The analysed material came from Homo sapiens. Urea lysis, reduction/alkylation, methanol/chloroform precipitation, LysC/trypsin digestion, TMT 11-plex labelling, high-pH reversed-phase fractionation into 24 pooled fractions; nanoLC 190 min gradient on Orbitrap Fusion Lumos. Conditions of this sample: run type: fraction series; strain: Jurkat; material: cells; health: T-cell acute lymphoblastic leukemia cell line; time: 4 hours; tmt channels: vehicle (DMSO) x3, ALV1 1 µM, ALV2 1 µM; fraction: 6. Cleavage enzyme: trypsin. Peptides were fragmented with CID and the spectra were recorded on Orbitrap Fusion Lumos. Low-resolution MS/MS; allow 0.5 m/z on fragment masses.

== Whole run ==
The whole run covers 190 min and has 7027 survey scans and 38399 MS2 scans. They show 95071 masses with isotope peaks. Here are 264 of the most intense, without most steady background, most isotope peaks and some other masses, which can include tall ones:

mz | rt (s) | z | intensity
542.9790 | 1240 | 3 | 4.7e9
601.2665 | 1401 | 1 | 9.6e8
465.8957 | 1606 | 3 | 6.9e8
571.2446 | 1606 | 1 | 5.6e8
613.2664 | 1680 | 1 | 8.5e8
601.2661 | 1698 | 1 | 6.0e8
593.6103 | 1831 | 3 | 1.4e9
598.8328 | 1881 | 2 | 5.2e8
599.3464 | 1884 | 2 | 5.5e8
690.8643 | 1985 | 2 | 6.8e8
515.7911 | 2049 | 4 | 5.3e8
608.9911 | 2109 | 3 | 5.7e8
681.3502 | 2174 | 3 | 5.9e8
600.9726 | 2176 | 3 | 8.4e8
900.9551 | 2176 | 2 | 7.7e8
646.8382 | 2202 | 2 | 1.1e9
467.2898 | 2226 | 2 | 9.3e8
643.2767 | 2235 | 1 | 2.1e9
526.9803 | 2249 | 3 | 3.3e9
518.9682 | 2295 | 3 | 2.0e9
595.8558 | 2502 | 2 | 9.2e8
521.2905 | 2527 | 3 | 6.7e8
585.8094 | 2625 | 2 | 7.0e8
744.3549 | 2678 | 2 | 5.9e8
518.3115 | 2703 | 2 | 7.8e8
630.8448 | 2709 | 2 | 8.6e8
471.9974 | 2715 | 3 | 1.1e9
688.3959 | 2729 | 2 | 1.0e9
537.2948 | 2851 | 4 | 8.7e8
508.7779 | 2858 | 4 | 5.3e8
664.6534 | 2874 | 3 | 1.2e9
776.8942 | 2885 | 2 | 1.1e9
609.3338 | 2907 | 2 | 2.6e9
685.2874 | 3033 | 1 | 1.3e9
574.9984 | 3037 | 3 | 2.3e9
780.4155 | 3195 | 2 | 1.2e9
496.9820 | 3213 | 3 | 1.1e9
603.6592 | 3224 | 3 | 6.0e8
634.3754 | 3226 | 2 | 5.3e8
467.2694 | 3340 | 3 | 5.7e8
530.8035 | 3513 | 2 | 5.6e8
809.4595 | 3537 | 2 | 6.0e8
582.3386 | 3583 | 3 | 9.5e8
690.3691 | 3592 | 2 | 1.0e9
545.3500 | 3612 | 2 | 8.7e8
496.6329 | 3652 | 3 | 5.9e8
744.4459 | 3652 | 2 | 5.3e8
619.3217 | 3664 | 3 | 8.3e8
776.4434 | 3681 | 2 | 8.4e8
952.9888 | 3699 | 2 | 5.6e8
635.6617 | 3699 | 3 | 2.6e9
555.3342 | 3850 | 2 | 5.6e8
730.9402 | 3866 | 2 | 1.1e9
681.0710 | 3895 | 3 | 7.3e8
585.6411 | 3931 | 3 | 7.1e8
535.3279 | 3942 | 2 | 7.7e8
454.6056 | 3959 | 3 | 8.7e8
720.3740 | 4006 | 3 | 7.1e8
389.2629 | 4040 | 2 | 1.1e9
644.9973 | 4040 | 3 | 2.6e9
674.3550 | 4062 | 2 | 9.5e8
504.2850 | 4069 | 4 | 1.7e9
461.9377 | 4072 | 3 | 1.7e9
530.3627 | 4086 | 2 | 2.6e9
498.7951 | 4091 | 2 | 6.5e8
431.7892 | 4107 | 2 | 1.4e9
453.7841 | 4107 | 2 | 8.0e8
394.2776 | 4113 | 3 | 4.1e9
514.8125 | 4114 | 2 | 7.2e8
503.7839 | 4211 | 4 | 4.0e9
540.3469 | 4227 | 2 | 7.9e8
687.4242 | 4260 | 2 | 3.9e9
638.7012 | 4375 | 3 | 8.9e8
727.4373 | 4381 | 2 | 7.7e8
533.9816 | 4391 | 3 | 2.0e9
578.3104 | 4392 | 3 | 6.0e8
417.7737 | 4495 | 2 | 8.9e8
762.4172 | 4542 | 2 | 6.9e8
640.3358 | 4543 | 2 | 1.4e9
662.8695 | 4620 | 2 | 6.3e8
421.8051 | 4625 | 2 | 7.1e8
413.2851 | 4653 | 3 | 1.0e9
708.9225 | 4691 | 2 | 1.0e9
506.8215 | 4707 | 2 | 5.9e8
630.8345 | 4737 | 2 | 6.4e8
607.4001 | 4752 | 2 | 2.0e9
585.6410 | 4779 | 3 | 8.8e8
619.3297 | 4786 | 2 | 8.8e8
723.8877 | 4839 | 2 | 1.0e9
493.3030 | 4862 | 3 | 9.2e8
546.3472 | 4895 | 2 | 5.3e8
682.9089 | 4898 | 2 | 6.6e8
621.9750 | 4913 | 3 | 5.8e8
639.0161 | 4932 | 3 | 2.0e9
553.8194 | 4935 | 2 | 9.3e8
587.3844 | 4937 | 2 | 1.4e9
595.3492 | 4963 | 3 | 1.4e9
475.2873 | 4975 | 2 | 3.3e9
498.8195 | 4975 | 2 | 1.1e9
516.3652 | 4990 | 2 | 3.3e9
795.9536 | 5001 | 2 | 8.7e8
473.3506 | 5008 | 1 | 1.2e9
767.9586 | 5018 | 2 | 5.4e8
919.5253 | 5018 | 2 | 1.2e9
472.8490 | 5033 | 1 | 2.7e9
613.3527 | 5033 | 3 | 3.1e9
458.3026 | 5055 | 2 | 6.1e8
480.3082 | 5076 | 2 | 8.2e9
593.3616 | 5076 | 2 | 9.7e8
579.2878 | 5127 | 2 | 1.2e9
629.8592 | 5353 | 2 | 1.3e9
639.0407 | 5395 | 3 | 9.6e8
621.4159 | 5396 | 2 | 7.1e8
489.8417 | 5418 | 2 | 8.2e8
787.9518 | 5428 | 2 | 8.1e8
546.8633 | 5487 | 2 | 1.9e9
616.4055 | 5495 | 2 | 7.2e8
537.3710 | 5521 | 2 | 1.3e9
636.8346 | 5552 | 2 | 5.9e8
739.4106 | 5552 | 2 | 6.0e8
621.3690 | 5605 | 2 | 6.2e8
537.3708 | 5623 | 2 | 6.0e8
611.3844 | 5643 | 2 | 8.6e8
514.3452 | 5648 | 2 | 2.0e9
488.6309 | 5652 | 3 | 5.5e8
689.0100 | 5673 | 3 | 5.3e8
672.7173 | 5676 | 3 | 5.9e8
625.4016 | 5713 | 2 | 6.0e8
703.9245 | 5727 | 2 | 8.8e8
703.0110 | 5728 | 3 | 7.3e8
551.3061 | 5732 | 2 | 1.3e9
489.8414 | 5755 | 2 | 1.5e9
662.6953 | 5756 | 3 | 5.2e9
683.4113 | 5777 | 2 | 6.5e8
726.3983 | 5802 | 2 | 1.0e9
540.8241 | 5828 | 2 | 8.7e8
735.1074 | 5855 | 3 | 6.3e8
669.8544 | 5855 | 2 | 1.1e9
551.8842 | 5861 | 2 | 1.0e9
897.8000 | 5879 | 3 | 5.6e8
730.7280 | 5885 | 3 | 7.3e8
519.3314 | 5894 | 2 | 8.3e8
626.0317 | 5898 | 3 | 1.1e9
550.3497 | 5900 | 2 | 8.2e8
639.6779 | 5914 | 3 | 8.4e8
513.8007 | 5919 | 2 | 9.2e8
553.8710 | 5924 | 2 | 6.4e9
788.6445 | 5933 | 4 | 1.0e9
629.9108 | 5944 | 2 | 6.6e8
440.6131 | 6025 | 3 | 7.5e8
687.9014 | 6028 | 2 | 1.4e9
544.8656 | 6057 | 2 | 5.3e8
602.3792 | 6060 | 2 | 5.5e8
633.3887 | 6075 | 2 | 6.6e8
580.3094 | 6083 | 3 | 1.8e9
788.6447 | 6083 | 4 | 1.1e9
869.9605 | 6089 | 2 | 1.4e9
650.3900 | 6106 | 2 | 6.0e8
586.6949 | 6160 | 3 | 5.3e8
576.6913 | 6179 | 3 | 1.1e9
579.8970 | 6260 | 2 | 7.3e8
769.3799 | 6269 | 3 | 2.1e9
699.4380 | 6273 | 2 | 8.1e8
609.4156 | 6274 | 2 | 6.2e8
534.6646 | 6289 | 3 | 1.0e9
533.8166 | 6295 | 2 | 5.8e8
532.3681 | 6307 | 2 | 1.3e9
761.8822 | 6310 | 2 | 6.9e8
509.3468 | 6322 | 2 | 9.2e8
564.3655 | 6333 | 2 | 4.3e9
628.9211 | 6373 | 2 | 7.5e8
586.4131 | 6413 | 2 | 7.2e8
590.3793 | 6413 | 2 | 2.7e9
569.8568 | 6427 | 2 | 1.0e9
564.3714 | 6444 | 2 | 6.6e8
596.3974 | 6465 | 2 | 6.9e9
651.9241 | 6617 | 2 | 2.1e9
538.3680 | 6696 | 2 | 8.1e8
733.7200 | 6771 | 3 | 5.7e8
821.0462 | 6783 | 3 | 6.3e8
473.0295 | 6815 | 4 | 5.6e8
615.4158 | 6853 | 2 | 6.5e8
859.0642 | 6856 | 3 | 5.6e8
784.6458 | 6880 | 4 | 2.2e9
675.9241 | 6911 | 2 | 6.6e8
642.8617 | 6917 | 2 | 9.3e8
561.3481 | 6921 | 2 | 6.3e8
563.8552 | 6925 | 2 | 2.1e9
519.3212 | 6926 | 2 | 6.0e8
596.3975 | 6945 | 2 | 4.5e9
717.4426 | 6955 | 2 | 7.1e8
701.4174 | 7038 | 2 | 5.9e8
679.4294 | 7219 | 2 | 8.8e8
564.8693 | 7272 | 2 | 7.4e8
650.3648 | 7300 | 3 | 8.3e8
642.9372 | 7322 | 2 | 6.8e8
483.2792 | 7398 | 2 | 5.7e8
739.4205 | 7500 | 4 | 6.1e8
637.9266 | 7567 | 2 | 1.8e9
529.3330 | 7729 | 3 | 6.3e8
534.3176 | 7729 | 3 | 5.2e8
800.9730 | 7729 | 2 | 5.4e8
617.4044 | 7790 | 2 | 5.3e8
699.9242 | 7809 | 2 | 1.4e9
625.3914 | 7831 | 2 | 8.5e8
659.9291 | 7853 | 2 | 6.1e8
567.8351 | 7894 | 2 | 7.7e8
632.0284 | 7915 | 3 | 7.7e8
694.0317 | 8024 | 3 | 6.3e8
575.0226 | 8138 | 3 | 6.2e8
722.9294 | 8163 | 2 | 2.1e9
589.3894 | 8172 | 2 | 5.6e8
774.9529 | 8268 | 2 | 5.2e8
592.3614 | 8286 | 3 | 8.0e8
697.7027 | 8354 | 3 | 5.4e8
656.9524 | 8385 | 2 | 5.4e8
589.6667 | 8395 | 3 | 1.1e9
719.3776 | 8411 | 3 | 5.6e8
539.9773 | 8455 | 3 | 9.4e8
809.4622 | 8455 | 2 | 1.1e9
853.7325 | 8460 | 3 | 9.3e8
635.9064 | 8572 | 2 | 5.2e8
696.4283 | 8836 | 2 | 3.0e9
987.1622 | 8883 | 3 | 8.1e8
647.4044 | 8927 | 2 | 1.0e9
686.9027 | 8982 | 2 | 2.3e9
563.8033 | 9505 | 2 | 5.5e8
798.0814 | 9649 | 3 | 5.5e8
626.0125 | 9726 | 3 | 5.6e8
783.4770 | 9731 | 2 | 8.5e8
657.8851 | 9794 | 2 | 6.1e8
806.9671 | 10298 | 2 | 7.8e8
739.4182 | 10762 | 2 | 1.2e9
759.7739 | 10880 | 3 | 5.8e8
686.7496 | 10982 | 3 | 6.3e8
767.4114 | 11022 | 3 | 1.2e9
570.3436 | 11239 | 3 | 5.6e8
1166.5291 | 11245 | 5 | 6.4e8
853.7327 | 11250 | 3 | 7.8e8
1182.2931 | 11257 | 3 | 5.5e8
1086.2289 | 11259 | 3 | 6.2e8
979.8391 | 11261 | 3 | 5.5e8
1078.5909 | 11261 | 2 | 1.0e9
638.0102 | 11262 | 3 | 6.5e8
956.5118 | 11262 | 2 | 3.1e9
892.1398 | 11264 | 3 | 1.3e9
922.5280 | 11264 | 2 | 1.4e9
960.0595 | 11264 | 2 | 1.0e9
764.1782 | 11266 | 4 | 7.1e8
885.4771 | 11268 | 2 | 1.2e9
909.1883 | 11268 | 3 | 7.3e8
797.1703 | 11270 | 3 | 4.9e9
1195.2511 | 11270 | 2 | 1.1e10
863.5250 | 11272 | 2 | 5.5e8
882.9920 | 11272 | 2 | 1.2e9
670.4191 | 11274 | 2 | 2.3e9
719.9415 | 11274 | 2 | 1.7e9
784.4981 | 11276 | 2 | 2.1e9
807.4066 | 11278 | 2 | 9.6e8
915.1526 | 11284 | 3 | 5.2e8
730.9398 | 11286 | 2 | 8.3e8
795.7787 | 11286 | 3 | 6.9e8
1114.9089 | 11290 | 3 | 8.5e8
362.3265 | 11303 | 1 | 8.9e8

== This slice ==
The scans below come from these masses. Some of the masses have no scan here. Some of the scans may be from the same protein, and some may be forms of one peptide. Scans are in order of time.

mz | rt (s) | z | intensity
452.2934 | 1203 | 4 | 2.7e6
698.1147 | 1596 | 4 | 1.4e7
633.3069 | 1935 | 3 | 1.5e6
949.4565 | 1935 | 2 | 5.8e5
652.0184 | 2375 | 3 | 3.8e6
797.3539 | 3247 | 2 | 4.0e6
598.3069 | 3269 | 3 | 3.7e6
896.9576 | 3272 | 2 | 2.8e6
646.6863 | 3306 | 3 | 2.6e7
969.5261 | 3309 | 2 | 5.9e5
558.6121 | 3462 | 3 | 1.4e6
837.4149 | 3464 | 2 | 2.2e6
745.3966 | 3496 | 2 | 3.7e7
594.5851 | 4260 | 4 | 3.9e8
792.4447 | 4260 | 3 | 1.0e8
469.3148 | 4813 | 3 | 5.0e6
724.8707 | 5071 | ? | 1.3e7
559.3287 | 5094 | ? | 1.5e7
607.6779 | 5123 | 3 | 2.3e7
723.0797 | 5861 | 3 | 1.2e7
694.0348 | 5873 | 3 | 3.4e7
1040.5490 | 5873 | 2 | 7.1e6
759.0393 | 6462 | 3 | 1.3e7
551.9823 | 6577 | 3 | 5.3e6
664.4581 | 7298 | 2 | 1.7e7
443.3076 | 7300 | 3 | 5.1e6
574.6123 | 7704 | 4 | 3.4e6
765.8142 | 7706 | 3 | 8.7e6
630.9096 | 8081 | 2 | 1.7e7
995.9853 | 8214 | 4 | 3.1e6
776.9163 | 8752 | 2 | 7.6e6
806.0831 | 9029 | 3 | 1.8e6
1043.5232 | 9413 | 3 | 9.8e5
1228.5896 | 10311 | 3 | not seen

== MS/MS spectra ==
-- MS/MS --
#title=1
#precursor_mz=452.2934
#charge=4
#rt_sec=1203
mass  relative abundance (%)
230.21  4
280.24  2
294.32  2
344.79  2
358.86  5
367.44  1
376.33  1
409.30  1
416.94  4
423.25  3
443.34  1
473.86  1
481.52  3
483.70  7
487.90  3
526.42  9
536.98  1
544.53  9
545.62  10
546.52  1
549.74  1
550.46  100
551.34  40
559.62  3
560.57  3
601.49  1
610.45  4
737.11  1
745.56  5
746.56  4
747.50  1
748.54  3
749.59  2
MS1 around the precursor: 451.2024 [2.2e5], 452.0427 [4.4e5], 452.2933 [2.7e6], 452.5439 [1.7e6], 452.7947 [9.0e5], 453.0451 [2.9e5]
Possible sequences: {"(tmt)-K(tmt)EEEVK(tmt)K(tmt)": 0.90}
Source protein: General vesicular transport factor p115 (USO1, O60763)
Assigned peaks:
416.94	y3++
481.52	y4++
545.62	y5++
610.45	y6++
423.25	b3++
487.90	b4++

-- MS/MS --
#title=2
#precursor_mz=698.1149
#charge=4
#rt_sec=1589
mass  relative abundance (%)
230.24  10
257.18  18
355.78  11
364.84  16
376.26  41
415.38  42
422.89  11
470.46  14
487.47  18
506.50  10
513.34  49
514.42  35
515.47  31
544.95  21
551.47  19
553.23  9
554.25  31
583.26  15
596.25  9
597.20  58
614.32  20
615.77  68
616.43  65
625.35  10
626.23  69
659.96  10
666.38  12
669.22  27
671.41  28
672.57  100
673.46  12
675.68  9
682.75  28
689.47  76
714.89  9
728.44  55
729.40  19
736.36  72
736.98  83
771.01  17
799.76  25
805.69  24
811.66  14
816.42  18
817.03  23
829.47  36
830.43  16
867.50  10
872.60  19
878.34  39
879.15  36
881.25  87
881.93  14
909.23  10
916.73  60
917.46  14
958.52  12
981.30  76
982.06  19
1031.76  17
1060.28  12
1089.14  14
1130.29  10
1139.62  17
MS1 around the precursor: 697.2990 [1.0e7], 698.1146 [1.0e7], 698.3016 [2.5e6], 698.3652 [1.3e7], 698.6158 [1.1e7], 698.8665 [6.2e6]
Possible sequences: {"(tmt)-K(tmt)QEEGAEIQC(cam)EAETGGTHK(tmt)": 0.99}
Source protein: Transcription termination factor 2 (TTF2, Q9UNY4)
Assigned peaks:
376.26	y1
513.34	y2
257.18	y2++
614.32	y3
671.41	y4
728.44	y5
364.84	y5++
829.47	y6
415.38	y6++
958.52	y7
659.96	y10++
909.23	y15++
422.89	b3++
487.47	b4++
551.47	b6++
615.77	b7++
672.57	b8++
736.36	b9++
816.42	b10++
881.25	b11++
916.73	b12++
981.30	b13++
1031.76	b14++
1060.28	b15++
805.69	b18+++
714.89	y11-H2O++
1130.29	b17-H2O++
729.40	y5 13C
830.43	y6 13C

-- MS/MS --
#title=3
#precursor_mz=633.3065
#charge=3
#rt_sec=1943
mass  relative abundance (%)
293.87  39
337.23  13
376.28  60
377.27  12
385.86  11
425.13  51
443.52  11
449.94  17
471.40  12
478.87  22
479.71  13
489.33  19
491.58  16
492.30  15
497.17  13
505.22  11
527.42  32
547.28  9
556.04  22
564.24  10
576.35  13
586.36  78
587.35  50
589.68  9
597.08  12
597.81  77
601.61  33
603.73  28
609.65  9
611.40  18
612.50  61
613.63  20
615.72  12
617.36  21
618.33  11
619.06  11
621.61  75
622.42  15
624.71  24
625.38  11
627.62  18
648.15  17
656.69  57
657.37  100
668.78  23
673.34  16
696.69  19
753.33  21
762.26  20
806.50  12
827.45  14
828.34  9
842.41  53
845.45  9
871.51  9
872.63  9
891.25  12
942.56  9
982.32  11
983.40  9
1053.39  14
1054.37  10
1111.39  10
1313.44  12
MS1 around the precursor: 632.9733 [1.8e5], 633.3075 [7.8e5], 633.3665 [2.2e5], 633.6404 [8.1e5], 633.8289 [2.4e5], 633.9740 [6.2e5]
Possible sequences: {"(tmt)-TEC(cam)C(cam)SDAGDSPLK(tmt)": 0.99}
Source protein: Coiled-coil domain-containing protein 138 (CCDC138, Q96M89)
Assigned peaks:
376.28	y1
489.33	y2
586.36	y3
293.87	y3++
673.34	y4
337.23	y4++
845.45	y6
982.32	b6
491.58	b6++
1053.39	b7
527.42	b7++
556.04	b8++
656.69	b10++
471.40	y2-H2O
762.26	b4-H2O or b12++
627.62	prec-H2O+++
377.27	y1 13C
1054.37	b7 13C

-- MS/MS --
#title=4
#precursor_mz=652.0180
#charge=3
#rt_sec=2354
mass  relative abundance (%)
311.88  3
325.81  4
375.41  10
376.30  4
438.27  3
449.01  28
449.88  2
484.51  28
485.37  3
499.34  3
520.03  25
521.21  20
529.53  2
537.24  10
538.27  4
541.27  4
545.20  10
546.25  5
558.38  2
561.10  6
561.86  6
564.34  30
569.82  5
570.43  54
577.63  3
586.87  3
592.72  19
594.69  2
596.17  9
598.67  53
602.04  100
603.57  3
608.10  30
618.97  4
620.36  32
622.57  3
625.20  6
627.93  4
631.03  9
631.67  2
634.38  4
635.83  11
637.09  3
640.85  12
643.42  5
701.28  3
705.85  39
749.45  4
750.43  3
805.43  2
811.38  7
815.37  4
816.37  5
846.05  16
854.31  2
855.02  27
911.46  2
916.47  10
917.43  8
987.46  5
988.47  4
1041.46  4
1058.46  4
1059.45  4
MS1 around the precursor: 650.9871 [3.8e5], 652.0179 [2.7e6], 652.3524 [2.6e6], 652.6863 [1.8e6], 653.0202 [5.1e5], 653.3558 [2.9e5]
Possible sequences: {"(tmt)-AHVIVM(ox)AATNRPNSID": 0.99}
Source protein: Transitional endoplasmic reticulum ATPase (VCP, P55072)
Assigned peaks:
545.20	y5
701.28	y6
815.37	y7
916.47	y8
987.46	y9
1058.46	y10
438.27	b2
537.24	b3
749.45	b5
375.41	b5++
449.01	b6++
484.51	b7++
520.03	b8++
570.43	b9++
705.85	b11++
538.27	b3 13C

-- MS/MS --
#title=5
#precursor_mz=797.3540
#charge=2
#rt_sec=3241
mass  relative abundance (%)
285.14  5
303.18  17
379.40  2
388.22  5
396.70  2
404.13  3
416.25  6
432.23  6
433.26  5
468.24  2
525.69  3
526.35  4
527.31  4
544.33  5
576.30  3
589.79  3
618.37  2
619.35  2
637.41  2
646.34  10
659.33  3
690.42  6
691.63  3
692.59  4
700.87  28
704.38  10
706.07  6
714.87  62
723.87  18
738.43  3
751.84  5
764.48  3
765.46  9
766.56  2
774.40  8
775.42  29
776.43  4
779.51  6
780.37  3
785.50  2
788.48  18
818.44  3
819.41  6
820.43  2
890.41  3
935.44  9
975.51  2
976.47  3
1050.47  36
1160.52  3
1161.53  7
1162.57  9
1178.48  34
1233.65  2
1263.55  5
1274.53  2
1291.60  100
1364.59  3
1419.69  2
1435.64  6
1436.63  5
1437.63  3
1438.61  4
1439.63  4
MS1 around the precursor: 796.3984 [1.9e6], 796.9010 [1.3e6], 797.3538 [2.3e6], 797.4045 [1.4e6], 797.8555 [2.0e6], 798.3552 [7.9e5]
Possible sequences: {"(tmt)-GEC(cam)QAC(cam)DQLHF": 0.99}
Source protein: Zinc finger CCCH-type antiviral protein 1-like (ZC3HAV1L, Q96H79)
Assigned peaks:
303.18	y2
544.33	y4
659.33	y5
819.41	y6
890.41	y7
1178.48	y9
589.79	y9++
576.30	b3
704.38	b4
775.42	b5
935.44	b6
1050.47	b7
1291.60	b9
714.87	b10++
285.14	y2-H2O
526.35	y4-H2O
527.31	y4-NH3
1274.53	b9-NH3
388.22	a2
1263.55	a9
788.48	prec-H2O++
776.43	b5 13C
820.43	y6 13C

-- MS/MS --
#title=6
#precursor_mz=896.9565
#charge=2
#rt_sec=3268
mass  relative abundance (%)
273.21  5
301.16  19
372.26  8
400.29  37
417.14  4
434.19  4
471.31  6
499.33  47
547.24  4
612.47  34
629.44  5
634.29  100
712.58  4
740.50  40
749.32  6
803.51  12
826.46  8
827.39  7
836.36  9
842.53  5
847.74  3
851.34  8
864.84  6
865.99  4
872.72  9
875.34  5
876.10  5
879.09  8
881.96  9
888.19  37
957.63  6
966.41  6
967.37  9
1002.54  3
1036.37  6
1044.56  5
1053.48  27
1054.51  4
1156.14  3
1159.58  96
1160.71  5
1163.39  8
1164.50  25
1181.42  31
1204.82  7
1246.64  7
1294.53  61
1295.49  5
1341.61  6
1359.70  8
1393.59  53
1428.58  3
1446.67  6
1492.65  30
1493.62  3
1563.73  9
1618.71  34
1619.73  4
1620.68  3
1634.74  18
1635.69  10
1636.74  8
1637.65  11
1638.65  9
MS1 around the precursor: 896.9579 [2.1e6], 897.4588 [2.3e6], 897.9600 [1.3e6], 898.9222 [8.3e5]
Possible sequences: {"(tmt)-AVVLQC(cam)GSDSLSGDR": 0.99}
Source protein: Histone deacetylase 1 (HDAC1, Q13547)
Assigned peaks:
434.19	y4
547.24	y5
634.29	y6
749.32	y7
836.36	y8
1053.48	y10
1181.42	y11
1294.53	y12
1393.59	y13
1492.65	y14
301.16	b1
400.29	b2
499.33	b3
612.47	b4
740.50	b5
957.63	b7
1044.56	b8
1159.58	b9
1246.64	b10
1359.70	b11
1446.67	b12
1618.71	b14
417.14	y4-NH3
875.34	y9-H2O
1036.37	y10-NH3
1163.39	y11-H2O
1164.50	y11-NH3
1341.61	b11-H2O
1428.58	b12-H2O
273.21	a1
372.26	a2
471.31	a3
712.58	a5
888.19	prec-H2O++
1054.51	y10 13C
1160.71	b9 13C
1295.49	y12 13C
1493.62	y14 13C
1619.73	b14 13C

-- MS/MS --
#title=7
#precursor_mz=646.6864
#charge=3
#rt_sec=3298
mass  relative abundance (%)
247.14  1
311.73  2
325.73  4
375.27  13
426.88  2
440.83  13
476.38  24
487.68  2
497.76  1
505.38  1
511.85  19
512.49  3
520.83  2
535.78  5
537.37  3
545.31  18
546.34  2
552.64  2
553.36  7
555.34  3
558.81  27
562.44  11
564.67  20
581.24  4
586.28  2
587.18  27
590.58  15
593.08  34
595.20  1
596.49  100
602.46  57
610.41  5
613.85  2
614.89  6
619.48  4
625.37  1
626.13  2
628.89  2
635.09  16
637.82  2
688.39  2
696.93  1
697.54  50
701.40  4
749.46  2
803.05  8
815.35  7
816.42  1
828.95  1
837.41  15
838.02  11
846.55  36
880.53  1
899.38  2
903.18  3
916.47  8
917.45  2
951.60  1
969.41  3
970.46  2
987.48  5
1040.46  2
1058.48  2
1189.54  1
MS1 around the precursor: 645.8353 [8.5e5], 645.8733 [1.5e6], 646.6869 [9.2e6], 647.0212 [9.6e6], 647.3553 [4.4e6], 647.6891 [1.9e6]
Relative to scan 4, the neutral mass is about 15.99 Da lighter. The peaks in common include scan 4's b3, b5, b5++, y5, y7, y8, y9 and y10. Moved by the same mass, divided by the ion's charge: that scan's b6++ to 440.83, b7++ to 476.38, b8++ to 511.85, b9++ to 562.44, b11++ to 697.54.
Possible sequences: {"(tmt)-AHVIVMAATNRPNSID": 0.99}
Source protein: Transitional endoplasmic reticulum ATPase (VCP, P55072)
Assigned peaks:
545.31	y5
815.35	y7
916.47	y8
987.48	y9
1058.48	y10
537.37	b3
325.73	b4++
749.46	b5
375.27	b5++
440.83	b6++
476.38	b7++
511.85	b8++
562.44	b9++
619.48	b10++
697.54	b11++
803.05	b13++
535.78	b13+++
846.55	b14++
564.67	b14+++
903.18	b15++
602.46	b15+++
969.41	y9-H2O
553.36	b9-H2O++
610.41	b10-H2O++
837.41	b14-H2O++
546.34	y5 13C
816.42	y7 13C
917.45	y8 13C
970.46	y9-H2O 13C

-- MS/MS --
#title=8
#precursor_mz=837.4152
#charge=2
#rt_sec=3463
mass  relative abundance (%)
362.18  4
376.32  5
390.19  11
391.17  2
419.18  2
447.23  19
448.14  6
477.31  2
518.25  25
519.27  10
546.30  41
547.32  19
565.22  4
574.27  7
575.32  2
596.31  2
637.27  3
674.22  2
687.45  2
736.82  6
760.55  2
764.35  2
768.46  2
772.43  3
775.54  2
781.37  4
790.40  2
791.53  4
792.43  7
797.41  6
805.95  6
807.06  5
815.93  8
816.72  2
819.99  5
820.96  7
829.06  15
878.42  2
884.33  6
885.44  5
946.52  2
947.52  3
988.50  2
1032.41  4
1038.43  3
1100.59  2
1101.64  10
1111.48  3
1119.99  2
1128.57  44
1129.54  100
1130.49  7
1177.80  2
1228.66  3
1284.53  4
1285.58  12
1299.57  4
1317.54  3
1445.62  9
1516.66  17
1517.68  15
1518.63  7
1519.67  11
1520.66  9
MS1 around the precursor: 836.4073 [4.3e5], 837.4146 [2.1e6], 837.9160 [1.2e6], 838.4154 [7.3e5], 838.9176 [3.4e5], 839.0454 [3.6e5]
Possible sequences: {"(tmt)-C(cam)GVPFSC(cam)C(cam)TK(tmt)": 0.99}
Source protein: Tetraspanin-5 (TSPAN5, P62079)
Assigned peaks:
376.32	y1
477.31	y2
637.27	y3
797.41	y4
884.33	y5
1128.57	y7
390.19	b1
447.23	b2
546.30	b3
790.40	b5
1111.48	y7-NH3
772.43	b5-H2O
362.18	a1
419.18	a2
518.25	a3
391.17	b1 13C
448.14	b2 13C
547.32	b3 13C

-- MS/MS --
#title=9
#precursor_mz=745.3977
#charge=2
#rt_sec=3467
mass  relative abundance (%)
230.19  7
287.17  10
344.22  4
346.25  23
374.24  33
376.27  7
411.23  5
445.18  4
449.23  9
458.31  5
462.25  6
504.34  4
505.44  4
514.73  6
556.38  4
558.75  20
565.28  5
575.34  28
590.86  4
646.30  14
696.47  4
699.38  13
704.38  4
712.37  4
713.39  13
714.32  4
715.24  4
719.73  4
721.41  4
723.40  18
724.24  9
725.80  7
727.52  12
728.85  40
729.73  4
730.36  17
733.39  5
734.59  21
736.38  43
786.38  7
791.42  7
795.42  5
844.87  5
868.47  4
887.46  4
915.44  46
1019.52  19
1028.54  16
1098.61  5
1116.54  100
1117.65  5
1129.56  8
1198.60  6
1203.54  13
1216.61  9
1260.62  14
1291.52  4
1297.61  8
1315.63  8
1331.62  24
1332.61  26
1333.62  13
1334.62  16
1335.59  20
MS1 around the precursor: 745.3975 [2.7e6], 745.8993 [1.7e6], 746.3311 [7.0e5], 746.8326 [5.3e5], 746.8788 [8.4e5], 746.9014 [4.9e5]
Possible sequences: {"(tmt)-GSPPMSEITSVR": 0.99}
Source protein: Protocadherin Fat 1 (FAT1, Q14517)
Assigned peaks:
462.25	y4
575.34	y5
704.38	y6
791.42	y7
1019.52	y9
1116.54	y10
558.75	y10++
1203.54	y11
287.17	b1
374.24	b2
699.38	b5
786.38	b6
915.44	b7
1028.54	b8
1129.56	b9
1216.61	b10
1315.63	b11
344.22	y3-NH3
445.18	y4-NH3
1098.61	y10-H2O
1198.60	b10-H2O
1297.61	b11-H2O
346.25	a2
887.46	a7
736.38	prec-H2O++
1117.65	y10 13C

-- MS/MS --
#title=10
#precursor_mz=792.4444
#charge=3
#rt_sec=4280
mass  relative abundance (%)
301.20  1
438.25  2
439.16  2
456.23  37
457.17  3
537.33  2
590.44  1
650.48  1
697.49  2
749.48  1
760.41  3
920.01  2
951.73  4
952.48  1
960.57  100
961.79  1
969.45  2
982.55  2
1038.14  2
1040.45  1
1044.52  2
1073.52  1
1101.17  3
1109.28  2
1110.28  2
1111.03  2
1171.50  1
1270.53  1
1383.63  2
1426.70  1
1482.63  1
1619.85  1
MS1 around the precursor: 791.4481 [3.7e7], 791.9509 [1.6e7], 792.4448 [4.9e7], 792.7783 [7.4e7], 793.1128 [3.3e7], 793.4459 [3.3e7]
Relative to scan 7, the neutral mass is about 437.27 Da heavier. The peaks in common include scan 7's b3, b5 and b11++. Moved by the same mass: scan 7's y5 to 982.55 (y9 here).
Possible sequences: {"(tmt)-AHVIVMAATNRPNSIDPALR": 0.99}
Source protein: Transitional endoplasmic reticulum ATPase (VCP, P55072)
Assigned peaks:
456.23	y4
982.55	y9
969.45	y18++
1038.14	y19++
301.20	b1
537.33	b3
749.48	b5
697.49	b11++
960.57	b16++
1101.17	b19++
457.17	y4 13C

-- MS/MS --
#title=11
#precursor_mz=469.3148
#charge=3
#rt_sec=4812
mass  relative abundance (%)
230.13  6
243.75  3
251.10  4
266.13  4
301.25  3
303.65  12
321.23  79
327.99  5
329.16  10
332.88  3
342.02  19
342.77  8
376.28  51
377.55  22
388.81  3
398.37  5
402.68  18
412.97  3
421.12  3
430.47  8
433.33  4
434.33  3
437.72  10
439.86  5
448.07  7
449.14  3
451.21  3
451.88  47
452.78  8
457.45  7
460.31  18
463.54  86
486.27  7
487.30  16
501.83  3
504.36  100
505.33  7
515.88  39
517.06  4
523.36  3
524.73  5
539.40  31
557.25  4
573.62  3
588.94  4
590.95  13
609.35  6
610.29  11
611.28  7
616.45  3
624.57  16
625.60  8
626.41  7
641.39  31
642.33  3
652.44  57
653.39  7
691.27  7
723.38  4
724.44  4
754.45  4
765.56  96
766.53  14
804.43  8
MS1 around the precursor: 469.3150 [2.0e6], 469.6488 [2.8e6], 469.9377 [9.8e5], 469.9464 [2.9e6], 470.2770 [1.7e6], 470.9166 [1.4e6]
Possible sequences: {"(tmt)-VPLLLHQK(tmt)": 0.99}
Source protein: Transcription termination factor 2 (TTF2, Q9UNY4)
Assigned peaks:
376.28	y1
504.36	y2
641.39	y3
321.23	y3++
754.45	y4
377.55	y4++
329.16	b1
652.44	b4
765.56	b5
451.88	b6++
515.88	b7++
487.30	y2-NH3
301.25	a1
398.37	a2
539.40	b3 or y7++
463.54	prec-H2O+++
505.33	y2 13C
642.33	y3 13C
653.39	b4 13C
766.53	b5 13C

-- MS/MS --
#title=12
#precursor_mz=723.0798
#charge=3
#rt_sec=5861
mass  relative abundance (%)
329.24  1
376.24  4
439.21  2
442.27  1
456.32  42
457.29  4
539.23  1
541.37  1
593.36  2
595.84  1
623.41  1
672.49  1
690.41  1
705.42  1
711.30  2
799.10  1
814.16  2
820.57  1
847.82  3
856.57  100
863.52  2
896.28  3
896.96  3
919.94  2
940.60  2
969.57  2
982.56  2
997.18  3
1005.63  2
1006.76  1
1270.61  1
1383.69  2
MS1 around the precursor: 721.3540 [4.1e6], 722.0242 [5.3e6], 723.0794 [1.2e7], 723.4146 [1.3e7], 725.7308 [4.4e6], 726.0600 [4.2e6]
Relative to scan 10, this peptide measures about 208.09 Da lighter. Recurring here: that scan's y4 and y9. Moved by the same mass, divided by the ion's charge: that scan's b3 to 329.24 (b1 here), b5 to 541.37 (b3 here), b11++ to 593.36 (b9++ here), b16++ to 856.57 (b14++ here), b19++ to 997.18 (b17++ here).
Possible sequences: {"(tmt)-VIVMAATNRPNSIDPALR": 0.99}
Source protein: Transitional endoplasmic reticulum ATPase (VCP, P55072)
Assigned peaks:
456.32	y4
982.56	y9
919.94	y17++
329.24	b1
442.27	b2
541.37	b3
593.36	b9++
856.57	b14++
940.60	b16++
997.18	b17++
457.29	y4 13C

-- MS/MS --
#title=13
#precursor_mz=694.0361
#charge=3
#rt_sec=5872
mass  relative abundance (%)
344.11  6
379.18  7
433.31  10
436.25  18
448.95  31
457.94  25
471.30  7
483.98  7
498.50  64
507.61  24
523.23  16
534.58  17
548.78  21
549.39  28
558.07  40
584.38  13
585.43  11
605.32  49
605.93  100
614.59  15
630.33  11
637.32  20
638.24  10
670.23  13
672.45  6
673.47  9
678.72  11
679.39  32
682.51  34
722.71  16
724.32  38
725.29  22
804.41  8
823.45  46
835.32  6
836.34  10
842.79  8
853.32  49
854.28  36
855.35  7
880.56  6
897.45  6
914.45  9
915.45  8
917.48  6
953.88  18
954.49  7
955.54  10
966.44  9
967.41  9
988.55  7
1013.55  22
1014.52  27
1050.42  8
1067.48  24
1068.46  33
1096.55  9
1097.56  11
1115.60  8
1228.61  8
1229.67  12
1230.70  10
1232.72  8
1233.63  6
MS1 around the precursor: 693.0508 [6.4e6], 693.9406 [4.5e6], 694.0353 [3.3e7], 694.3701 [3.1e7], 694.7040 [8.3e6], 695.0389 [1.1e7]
Possible sequences: {"(tmt)-VGLAENTVTIESNSGGFR": 0.99}
Source protein: E3 ubiquitin-protein ligase RNF6 (RNF6, Q9Y252)
Assigned peaks:
379.18	y3
436.25	y4
523.23	y5
637.32	y6
724.32	y7
853.32	y8
966.44	y9
483.98	y9++
1067.48	y10
534.58	y10++
914.45	b7
1013.55	b8
558.07	b9++
614.59	b10++
678.72	b11++
722.71	b12++
835.32	y8-H2O
836.34	y8-NH3
1050.42	y10-NH3
682.51	y13-H2O++
897.45	b7-NH3
1097.56	b9-NH3
548.78	b9-H2O++
605.32	b10-H2O++
471.30	a3
638.24	y6 13C
725.29	y7 13C

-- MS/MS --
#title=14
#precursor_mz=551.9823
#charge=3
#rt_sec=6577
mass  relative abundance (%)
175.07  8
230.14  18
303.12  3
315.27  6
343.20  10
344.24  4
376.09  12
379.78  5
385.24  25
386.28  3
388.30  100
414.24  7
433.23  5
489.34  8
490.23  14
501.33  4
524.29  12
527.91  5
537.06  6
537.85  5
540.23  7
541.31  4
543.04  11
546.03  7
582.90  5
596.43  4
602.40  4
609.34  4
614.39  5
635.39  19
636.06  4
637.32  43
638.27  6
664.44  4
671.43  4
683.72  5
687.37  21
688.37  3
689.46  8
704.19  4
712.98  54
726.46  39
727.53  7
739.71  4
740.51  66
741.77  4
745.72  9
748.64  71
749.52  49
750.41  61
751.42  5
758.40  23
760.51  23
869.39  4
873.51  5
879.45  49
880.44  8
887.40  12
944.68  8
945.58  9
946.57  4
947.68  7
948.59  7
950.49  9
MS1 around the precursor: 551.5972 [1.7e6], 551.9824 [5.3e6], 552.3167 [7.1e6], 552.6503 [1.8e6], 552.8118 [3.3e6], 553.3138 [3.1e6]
Possible sequences: {"(tmt)-PYFLEAYRPIR": 0.99}
Source protein: Transitional endoplasmic reticulum ATPase (VCP, P55072)
Assigned peaks:
175.07	y1
385.24	y3
388.30	y6++
582.90	y9++
664.44	y10++
490.23	b2
637.32	b3
750.41	b4
879.45	b5
950.49	b6
635.39	b8++
740.51	b10++
524.29	y4-NH3
687.37	y5-NH3
758.40	y6-NH3
609.34	a3
386.28	y3 13C
638.27	b3 13C
688.37	y5-NH3 13C
751.42	b4 13C
880.44	b5 13C

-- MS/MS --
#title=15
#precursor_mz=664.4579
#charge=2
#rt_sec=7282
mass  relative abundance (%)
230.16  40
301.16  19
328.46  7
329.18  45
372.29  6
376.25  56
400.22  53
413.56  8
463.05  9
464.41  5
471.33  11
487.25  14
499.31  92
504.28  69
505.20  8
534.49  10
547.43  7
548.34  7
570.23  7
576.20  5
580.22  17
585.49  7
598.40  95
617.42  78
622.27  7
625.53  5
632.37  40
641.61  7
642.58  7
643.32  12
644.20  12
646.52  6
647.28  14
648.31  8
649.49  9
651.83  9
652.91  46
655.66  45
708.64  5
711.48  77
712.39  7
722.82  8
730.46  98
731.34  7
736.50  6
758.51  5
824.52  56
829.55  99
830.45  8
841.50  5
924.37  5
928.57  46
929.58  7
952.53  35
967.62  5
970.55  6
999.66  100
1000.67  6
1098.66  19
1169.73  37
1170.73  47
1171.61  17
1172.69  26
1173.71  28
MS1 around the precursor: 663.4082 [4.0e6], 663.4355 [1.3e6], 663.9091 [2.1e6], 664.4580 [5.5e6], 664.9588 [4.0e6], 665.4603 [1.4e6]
Possible sequences: {"(tmt)-VAVVLIQK(tmt)": 0.99}
Source protein: Trafficking protein particle complex subunit 11 (TRAPPC11, Q7Z392)
Assigned peaks:
376.25	y1
504.28	y2
617.42	y3
730.46	y4
829.55	y5
928.57	y6
999.66	y7
329.18	b1
400.22	b2
499.31	b3
598.40	b4
711.48	b5
824.52	b6
952.53	b7
487.25	y2-NH3
301.16	a1
372.29	a2
471.33	a3
655.66	prec-H2O++
505.20	y2 13C
712.39	b5 13C
731.34	y4 13C
830.45	y5 13C
929.58	y6 13C
1000.67	y7 13C

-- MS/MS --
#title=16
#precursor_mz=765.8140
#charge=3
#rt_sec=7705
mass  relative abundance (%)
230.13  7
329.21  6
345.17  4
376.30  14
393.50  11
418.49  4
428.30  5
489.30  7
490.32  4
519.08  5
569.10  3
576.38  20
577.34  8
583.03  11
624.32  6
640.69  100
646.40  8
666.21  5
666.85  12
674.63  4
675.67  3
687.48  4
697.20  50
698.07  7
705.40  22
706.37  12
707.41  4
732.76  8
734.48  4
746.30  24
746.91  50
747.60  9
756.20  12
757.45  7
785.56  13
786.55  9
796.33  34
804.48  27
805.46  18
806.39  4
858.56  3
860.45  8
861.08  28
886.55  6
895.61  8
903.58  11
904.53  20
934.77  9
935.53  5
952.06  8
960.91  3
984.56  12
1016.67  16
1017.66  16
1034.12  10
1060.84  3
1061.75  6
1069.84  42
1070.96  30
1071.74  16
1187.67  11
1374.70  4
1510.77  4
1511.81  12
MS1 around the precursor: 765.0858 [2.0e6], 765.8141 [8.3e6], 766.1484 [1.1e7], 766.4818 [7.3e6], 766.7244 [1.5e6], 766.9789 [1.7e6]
Possible sequences: {"(tmt)-VVK(tmt)PPGQDLVVESLK(tmt)": 0.99}
Source protein: Coiled-coil domain-containing protein 138 (CCDC138, Q96M89)
Assigned peaks:
376.30	y1
489.30	y2
576.38	y3
705.40	y4
804.48	y5
903.58	y6
1016.67	y7
1510.77	y12
756.20	y12++
934.77	y13++
984.56	y14++
329.21	b1
428.30	b2
785.56	b3
393.50	b3++
519.08	b6++
583.03	b7++
640.69	b8++
697.20	b9++
746.30	b10++
796.33	b11++
860.45	b12++
904.53	b13++
687.48	y4-H2O
886.55	y6-NH3
577.34	y3 13C
706.37	y4 13C

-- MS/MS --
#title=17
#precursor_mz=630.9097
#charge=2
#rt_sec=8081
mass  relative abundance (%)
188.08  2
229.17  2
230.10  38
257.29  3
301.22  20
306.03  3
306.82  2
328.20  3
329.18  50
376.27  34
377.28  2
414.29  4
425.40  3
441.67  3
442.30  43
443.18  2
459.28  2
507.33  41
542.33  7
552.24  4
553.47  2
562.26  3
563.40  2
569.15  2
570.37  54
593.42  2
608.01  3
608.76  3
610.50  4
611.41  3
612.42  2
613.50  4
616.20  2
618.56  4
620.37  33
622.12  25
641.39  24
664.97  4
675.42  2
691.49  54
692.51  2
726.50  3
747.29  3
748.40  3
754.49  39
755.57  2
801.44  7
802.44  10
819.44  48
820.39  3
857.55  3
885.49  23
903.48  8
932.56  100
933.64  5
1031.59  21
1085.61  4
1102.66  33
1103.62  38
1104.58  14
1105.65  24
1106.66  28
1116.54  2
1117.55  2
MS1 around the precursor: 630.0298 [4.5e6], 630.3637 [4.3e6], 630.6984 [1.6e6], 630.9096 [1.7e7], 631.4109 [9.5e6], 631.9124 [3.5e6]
Possible sequences: {"(tmt)-VLQALMK(tmt)": 0.99}
Source protein: Structural maintenance of chromosomes protein 6 (SMC6, Q96SB8)
Assigned peaks:
376.27	y1
507.33	y2
620.37	y3
691.49	y4
819.44	y5
932.56	y6
329.18	b1
442.30	b2
570.37	b3
641.39	b4
754.49	b5
885.49	b6
801.44	y5-H2O
802.44	y5-NH3
301.22	a1
414.29	a2
542.33	a3
726.50	a5
857.55	a6
622.12	prec-H2O++
377.28	y1 13C
443.18	b2 13C
692.51	y4 13C
755.57	b5 13C
820.39	y5 13C
933.64	y6 13C

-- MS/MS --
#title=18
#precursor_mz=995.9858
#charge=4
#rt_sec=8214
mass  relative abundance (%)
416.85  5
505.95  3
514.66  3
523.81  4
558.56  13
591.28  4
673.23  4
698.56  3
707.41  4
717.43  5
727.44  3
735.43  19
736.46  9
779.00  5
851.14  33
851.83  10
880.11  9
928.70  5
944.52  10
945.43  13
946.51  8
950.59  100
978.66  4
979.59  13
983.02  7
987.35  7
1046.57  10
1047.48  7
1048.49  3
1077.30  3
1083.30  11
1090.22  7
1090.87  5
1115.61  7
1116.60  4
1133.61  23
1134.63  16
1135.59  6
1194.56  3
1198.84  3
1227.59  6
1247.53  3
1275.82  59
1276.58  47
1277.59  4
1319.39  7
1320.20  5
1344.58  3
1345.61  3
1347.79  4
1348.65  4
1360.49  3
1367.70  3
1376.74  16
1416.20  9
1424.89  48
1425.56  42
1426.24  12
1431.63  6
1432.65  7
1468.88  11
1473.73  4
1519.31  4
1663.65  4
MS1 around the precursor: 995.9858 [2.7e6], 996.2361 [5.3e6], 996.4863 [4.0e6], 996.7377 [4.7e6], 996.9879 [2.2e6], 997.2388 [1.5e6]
Possible sequences: {"(tmt)-FTLGSPLTSPGGSPGGC(cam)PGEETWHQQYGLGHSLSPR": 0.90}
Source protein: Nuclear factor of activated T-cells, cytoplasmic 3 (NFATC3, Q12968)
Assigned peaks:
1090.22	y19++
1198.84	y21++
1275.82	y23++
851.14	y23+++
1319.39	y24++
880.11	y24+++
1347.79	y25++
1424.89	y27++
1083.30	y31+++
591.28	b3
735.43	b5
945.43	b7
1046.57	b8
1133.61	b9
1344.58	b12
1431.63	b13
950.59	b18++
717.43	b5-H2O
1115.61	b9-H2O
944.52	y27-H2O+++ or y27-NH3+++
736.46	b5 13C
946.51	b7 13C
1047.48	b8 13C
1116.60	b9-H2O 13C
1134.63	b9 13C
1345.61	b12 13C

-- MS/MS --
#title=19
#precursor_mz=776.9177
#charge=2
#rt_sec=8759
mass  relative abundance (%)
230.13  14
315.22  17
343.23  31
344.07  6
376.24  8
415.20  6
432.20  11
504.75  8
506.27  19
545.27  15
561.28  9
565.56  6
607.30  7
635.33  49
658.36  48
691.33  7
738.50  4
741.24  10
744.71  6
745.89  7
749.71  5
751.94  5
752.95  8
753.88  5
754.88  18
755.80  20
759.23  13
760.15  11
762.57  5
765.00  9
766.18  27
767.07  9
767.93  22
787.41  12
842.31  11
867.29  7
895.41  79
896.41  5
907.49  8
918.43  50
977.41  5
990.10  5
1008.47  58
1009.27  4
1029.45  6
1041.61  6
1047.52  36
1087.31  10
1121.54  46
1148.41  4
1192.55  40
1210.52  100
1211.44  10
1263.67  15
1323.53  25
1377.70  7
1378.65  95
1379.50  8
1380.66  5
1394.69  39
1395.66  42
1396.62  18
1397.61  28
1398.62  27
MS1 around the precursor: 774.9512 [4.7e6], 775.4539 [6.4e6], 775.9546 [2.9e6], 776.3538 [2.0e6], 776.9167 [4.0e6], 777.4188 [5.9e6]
Possible sequences: {"(tmt)-LYEMEILAADR": 0.99}
Source protein: Protocadherin Fat 1 (FAT1, Q14517)
Assigned peaks:
432.20	y4
545.27	y5
658.36	y6
787.41	y7
918.43	y8
1047.52	y9
1210.52	y10
343.23	b1
506.27	b2
635.33	b3
895.41	b5
1008.47	b6
1121.54	b7
1192.55	b8
1263.67	b9
1378.65	b10
415.20	y4-NH3
1029.45	y9-H2O
315.22	a1
607.30	a3
738.50	a4
767.93	prec-H2O++
896.41	b5 13C
1009.27	b6 13C
1211.44	y10 13C
1379.50	b10 13C

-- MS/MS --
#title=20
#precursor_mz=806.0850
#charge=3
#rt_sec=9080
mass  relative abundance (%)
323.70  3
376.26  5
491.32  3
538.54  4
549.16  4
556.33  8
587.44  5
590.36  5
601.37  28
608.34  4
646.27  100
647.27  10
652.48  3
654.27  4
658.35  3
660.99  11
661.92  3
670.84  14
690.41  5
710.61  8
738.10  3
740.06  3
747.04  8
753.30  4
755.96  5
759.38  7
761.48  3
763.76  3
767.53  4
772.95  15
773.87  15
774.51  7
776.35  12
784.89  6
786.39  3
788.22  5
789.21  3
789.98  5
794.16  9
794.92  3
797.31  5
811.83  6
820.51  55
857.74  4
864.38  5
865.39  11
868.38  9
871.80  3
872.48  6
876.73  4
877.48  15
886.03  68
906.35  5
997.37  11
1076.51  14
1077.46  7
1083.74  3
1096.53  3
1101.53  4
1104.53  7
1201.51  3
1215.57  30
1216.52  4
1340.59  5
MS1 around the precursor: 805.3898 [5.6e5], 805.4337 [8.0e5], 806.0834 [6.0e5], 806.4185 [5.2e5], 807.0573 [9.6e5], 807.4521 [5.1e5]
Possible sequences: {"(tmt)-VSLEDVNDNPPTFIPPNYR": 0.99}
Source protein: Protocadherin Fat 1 (FAT1, Q14517)
Assigned peaks:
549.16	y4
646.27	y5
323.70	y5++
759.38	y6
1104.53	y9
1201.51	y10
601.37	y10++
772.95	y13++
872.48	b6
1101.53	b8
1215.57	b9
608.34	b9++
755.96	b12++
886.03	b14++
747.04	b12-H2O++
820.51	b13-H2O++
647.27	y5 13C
1216.52	b9 13C

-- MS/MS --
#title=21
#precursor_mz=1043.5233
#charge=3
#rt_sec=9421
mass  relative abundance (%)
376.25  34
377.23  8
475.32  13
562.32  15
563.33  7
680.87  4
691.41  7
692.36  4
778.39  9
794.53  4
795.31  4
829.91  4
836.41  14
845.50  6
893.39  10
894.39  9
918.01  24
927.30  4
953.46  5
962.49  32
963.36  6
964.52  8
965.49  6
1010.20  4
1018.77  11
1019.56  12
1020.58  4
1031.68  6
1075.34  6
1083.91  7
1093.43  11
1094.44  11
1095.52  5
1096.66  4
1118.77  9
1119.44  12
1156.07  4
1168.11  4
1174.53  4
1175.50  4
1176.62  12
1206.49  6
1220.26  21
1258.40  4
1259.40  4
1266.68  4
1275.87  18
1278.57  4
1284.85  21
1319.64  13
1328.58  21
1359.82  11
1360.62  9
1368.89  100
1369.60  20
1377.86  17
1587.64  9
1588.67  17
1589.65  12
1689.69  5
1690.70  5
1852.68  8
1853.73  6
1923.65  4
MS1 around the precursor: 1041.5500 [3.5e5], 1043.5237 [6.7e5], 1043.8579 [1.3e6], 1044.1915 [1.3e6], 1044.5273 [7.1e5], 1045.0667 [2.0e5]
Possible sequences: {"(tmt)-VLASDADEGSNADITYAIEADSESVK(tmt)": 0.90}
Source protein: Protocadherin Fat 1 (FAT1, Q14517)
Assigned peaks:
376.25	y1
475.32	y2
562.32	y3
691.41	y4
778.39	y5
893.39	y6
964.52	y7
1093.43	y8
1206.49	y9
1174.53	b10
1587.64	b14
794.53	b14++
1018.77	b18++
1118.77	b20++
836.41	b15-H2O++ or b15-NH3++
377.23	y1 13C
563.33	y3 13C
692.36	y4 13C
965.49	y7 13C

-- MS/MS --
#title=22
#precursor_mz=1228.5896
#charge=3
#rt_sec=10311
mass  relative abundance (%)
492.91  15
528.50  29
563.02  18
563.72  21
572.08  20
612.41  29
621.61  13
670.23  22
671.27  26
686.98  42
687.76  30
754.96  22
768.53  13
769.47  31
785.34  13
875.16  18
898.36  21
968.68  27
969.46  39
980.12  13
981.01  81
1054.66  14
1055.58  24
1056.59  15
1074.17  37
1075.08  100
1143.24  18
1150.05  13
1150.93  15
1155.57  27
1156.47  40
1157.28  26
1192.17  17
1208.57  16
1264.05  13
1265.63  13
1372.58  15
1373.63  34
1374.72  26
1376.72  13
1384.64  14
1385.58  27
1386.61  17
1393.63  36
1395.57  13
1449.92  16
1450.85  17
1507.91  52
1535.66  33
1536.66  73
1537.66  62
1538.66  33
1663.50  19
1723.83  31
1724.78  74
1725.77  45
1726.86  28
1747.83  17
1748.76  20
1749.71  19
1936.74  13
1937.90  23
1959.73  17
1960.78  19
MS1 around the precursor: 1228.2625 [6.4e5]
Possible sequences: {"(tmt)-TLC(cam)NHEASVMYPNPDPLETQTGVLDFYGQR picked at isotope +2": 0.45, "(tmt)-TLC(cam)N(deam)HEASVMYPNPDPLETQTGVLDFYGQR picked at isotope +1": 0.25, "(tmt)-TLC(cam)NHEASVMYPN(deam)PDPLETQTGVLDFYGQR picked at isotope +1": 0.20}
Either deamidation, or the instrument picked a heavier isotope.
Source protein: Trafficking protein particle complex subunit 11 (TRAPPC11, Q7Z392)
Assigned peaks (first sequence):
670.23	y5
785.34	y6
898.36	y7
1054.66	y9
1155.57	y10
1384.64	y12
1723.83	y15
968.68	y17++
1074.17	y19++
492.91	b6++
1055.58	b7
528.50	b7++
572.08	b8++
621.61	b9++
1372.58	b10
686.98	b10++
1535.66	b11
768.53	b11++
980.12	b15++
1264.05	b20++
1265.63	y11-H2O
1056.59	b7 13C

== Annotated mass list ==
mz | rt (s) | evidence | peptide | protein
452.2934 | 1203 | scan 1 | (tmt)-K(tmt)EEEVK(tmt)K(tmt) | USO1
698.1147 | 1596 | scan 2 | (tmt)-K(tmt)QEEGAEIQC(cam)EAETGGTHK(tmt) | TTF2
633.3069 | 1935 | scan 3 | (tmt)-TEC(cam)C(cam)SDAGDSPLK(tmt) | CCDC138
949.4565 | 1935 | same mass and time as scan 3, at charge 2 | (tmt)-TEC(cam)C(cam)SDAGDSPLK(tmt) | CCDC138
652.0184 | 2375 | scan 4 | (tmt)-AHVIVM(ox)AATNRPNSID | VCP
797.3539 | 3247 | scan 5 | (tmt)-GEC(cam)QAC(cam)DQLHF | ZC3HAV1L
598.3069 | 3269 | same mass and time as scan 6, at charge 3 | (tmt)-AVVLQC(cam)GSDSLSGDR | HDAC1
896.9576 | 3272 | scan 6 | (tmt)-AVVLQC(cam)GSDSLSGDR | HDAC1
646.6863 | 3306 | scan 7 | (tmt)-AHVIVMAATNRPNSID | VCP
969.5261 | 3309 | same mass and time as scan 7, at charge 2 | (tmt)-AHVIVMAATNRPNSID | VCP
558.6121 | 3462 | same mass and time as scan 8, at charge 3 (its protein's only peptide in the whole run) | (tmt)-C(cam)GVPFSC(cam)C(cam)TK(tmt) | TSPAN5 (rests on one peptide)
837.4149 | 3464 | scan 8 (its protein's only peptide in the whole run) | (tmt)-C(cam)GVPFSC(cam)C(cam)TK(tmt) | TSPAN5 (rests on one peptide)
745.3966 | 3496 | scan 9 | (tmt)-GSPPMSEITSVR | FAT1
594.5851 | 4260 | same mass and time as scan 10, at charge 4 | (tmt)-AHVIVMAATNRPNSIDPALR | VCP
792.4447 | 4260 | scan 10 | (tmt)-AHVIVMAATNRPNSIDPALR | VCP
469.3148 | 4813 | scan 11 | (tmt)-VPLLLHQK(tmt) | TTF2
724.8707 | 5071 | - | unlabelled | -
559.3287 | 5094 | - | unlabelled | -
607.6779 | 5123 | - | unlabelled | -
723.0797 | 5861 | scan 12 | (tmt)-VIVMAATNRPNSIDPALR | VCP
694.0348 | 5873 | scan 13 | (tmt)-VGLAENTVTIESNSGGFR | RNF6
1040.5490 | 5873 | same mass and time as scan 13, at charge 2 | (tmt)-VGLAENTVTIESNSGGFR | RNF6
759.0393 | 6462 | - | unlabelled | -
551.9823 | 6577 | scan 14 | (tmt)-PYFLEAYRPIR | VCP
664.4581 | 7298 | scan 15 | (tmt)-VAVVLIQK(tmt) | TRAPPC11
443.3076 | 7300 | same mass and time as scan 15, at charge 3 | (tmt)-VAVVLIQK(tmt) | TRAPPC11
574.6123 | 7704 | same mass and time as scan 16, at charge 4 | (tmt)-VVK(tmt)PPGQDLVVESLK(tmt) | CCDC138
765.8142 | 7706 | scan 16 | (tmt)-VVK(tmt)PPGQDLVVESLK(tmt) | CCDC138
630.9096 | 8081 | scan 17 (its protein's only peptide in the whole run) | (tmt)-VLQALMK(tmt) | SMC6 (rests on one peptide)
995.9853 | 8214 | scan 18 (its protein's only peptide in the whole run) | (tmt)-FTLGSPLTSPGGSPGGC(cam)PGEETWHQQYGLGHSLSPR | NFATC3 (rests on one peptide)
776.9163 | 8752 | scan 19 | (tmt)-LYEMEILAADR | FAT1
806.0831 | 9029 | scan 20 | (tmt)-VSLEDVNDNPPTFIPPNYR | FAT1
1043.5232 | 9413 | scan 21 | (tmt)-VLASDADEGSNADITYAIEADSESVK(tmt) | FAT1
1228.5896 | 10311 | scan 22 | (tmt)-TLC(cam)NHEASVMYPNPDPLETQTGVLDFYGQR picked at isotope +2 (uncertain) | TRAPPC11

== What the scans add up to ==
- Scans 2 and 11: 2 peptides of Transcription termination factor 2 (TTF2, Q9UNY4). These scans cover residues 195-213 and 568-575 of its 1162 residues.
- Scans 3 and 16: 2 peptides of Coiled-coil domain-containing protein 138 (CCDC138, Q96M89). These scans cover residues 5-19 and 145-157 of its 665 residues.
- Scans 4, 7, 10, 12 and 14: 4 peptides of Transitional endoplasmic reticulum ATPase (VCP, P55072). These scans cover residues 137-147 and 339-358 of its 806 residues.
- Scans 9, 19, 20 and 21: 4 peptides of Protocadherin Fat 1 (FAT1, Q14517). These scans cover residues 217-227, 915-933, 1643-1654 and 2618-2643 of its 4588 residues.
- Scans 15 and 22: 2 peptides of Trafficking protein particle complex subunit 11 (TRAPPC11, Q7Z392). These scans cover residues 135-142 and 366-395 of its 1133 residues.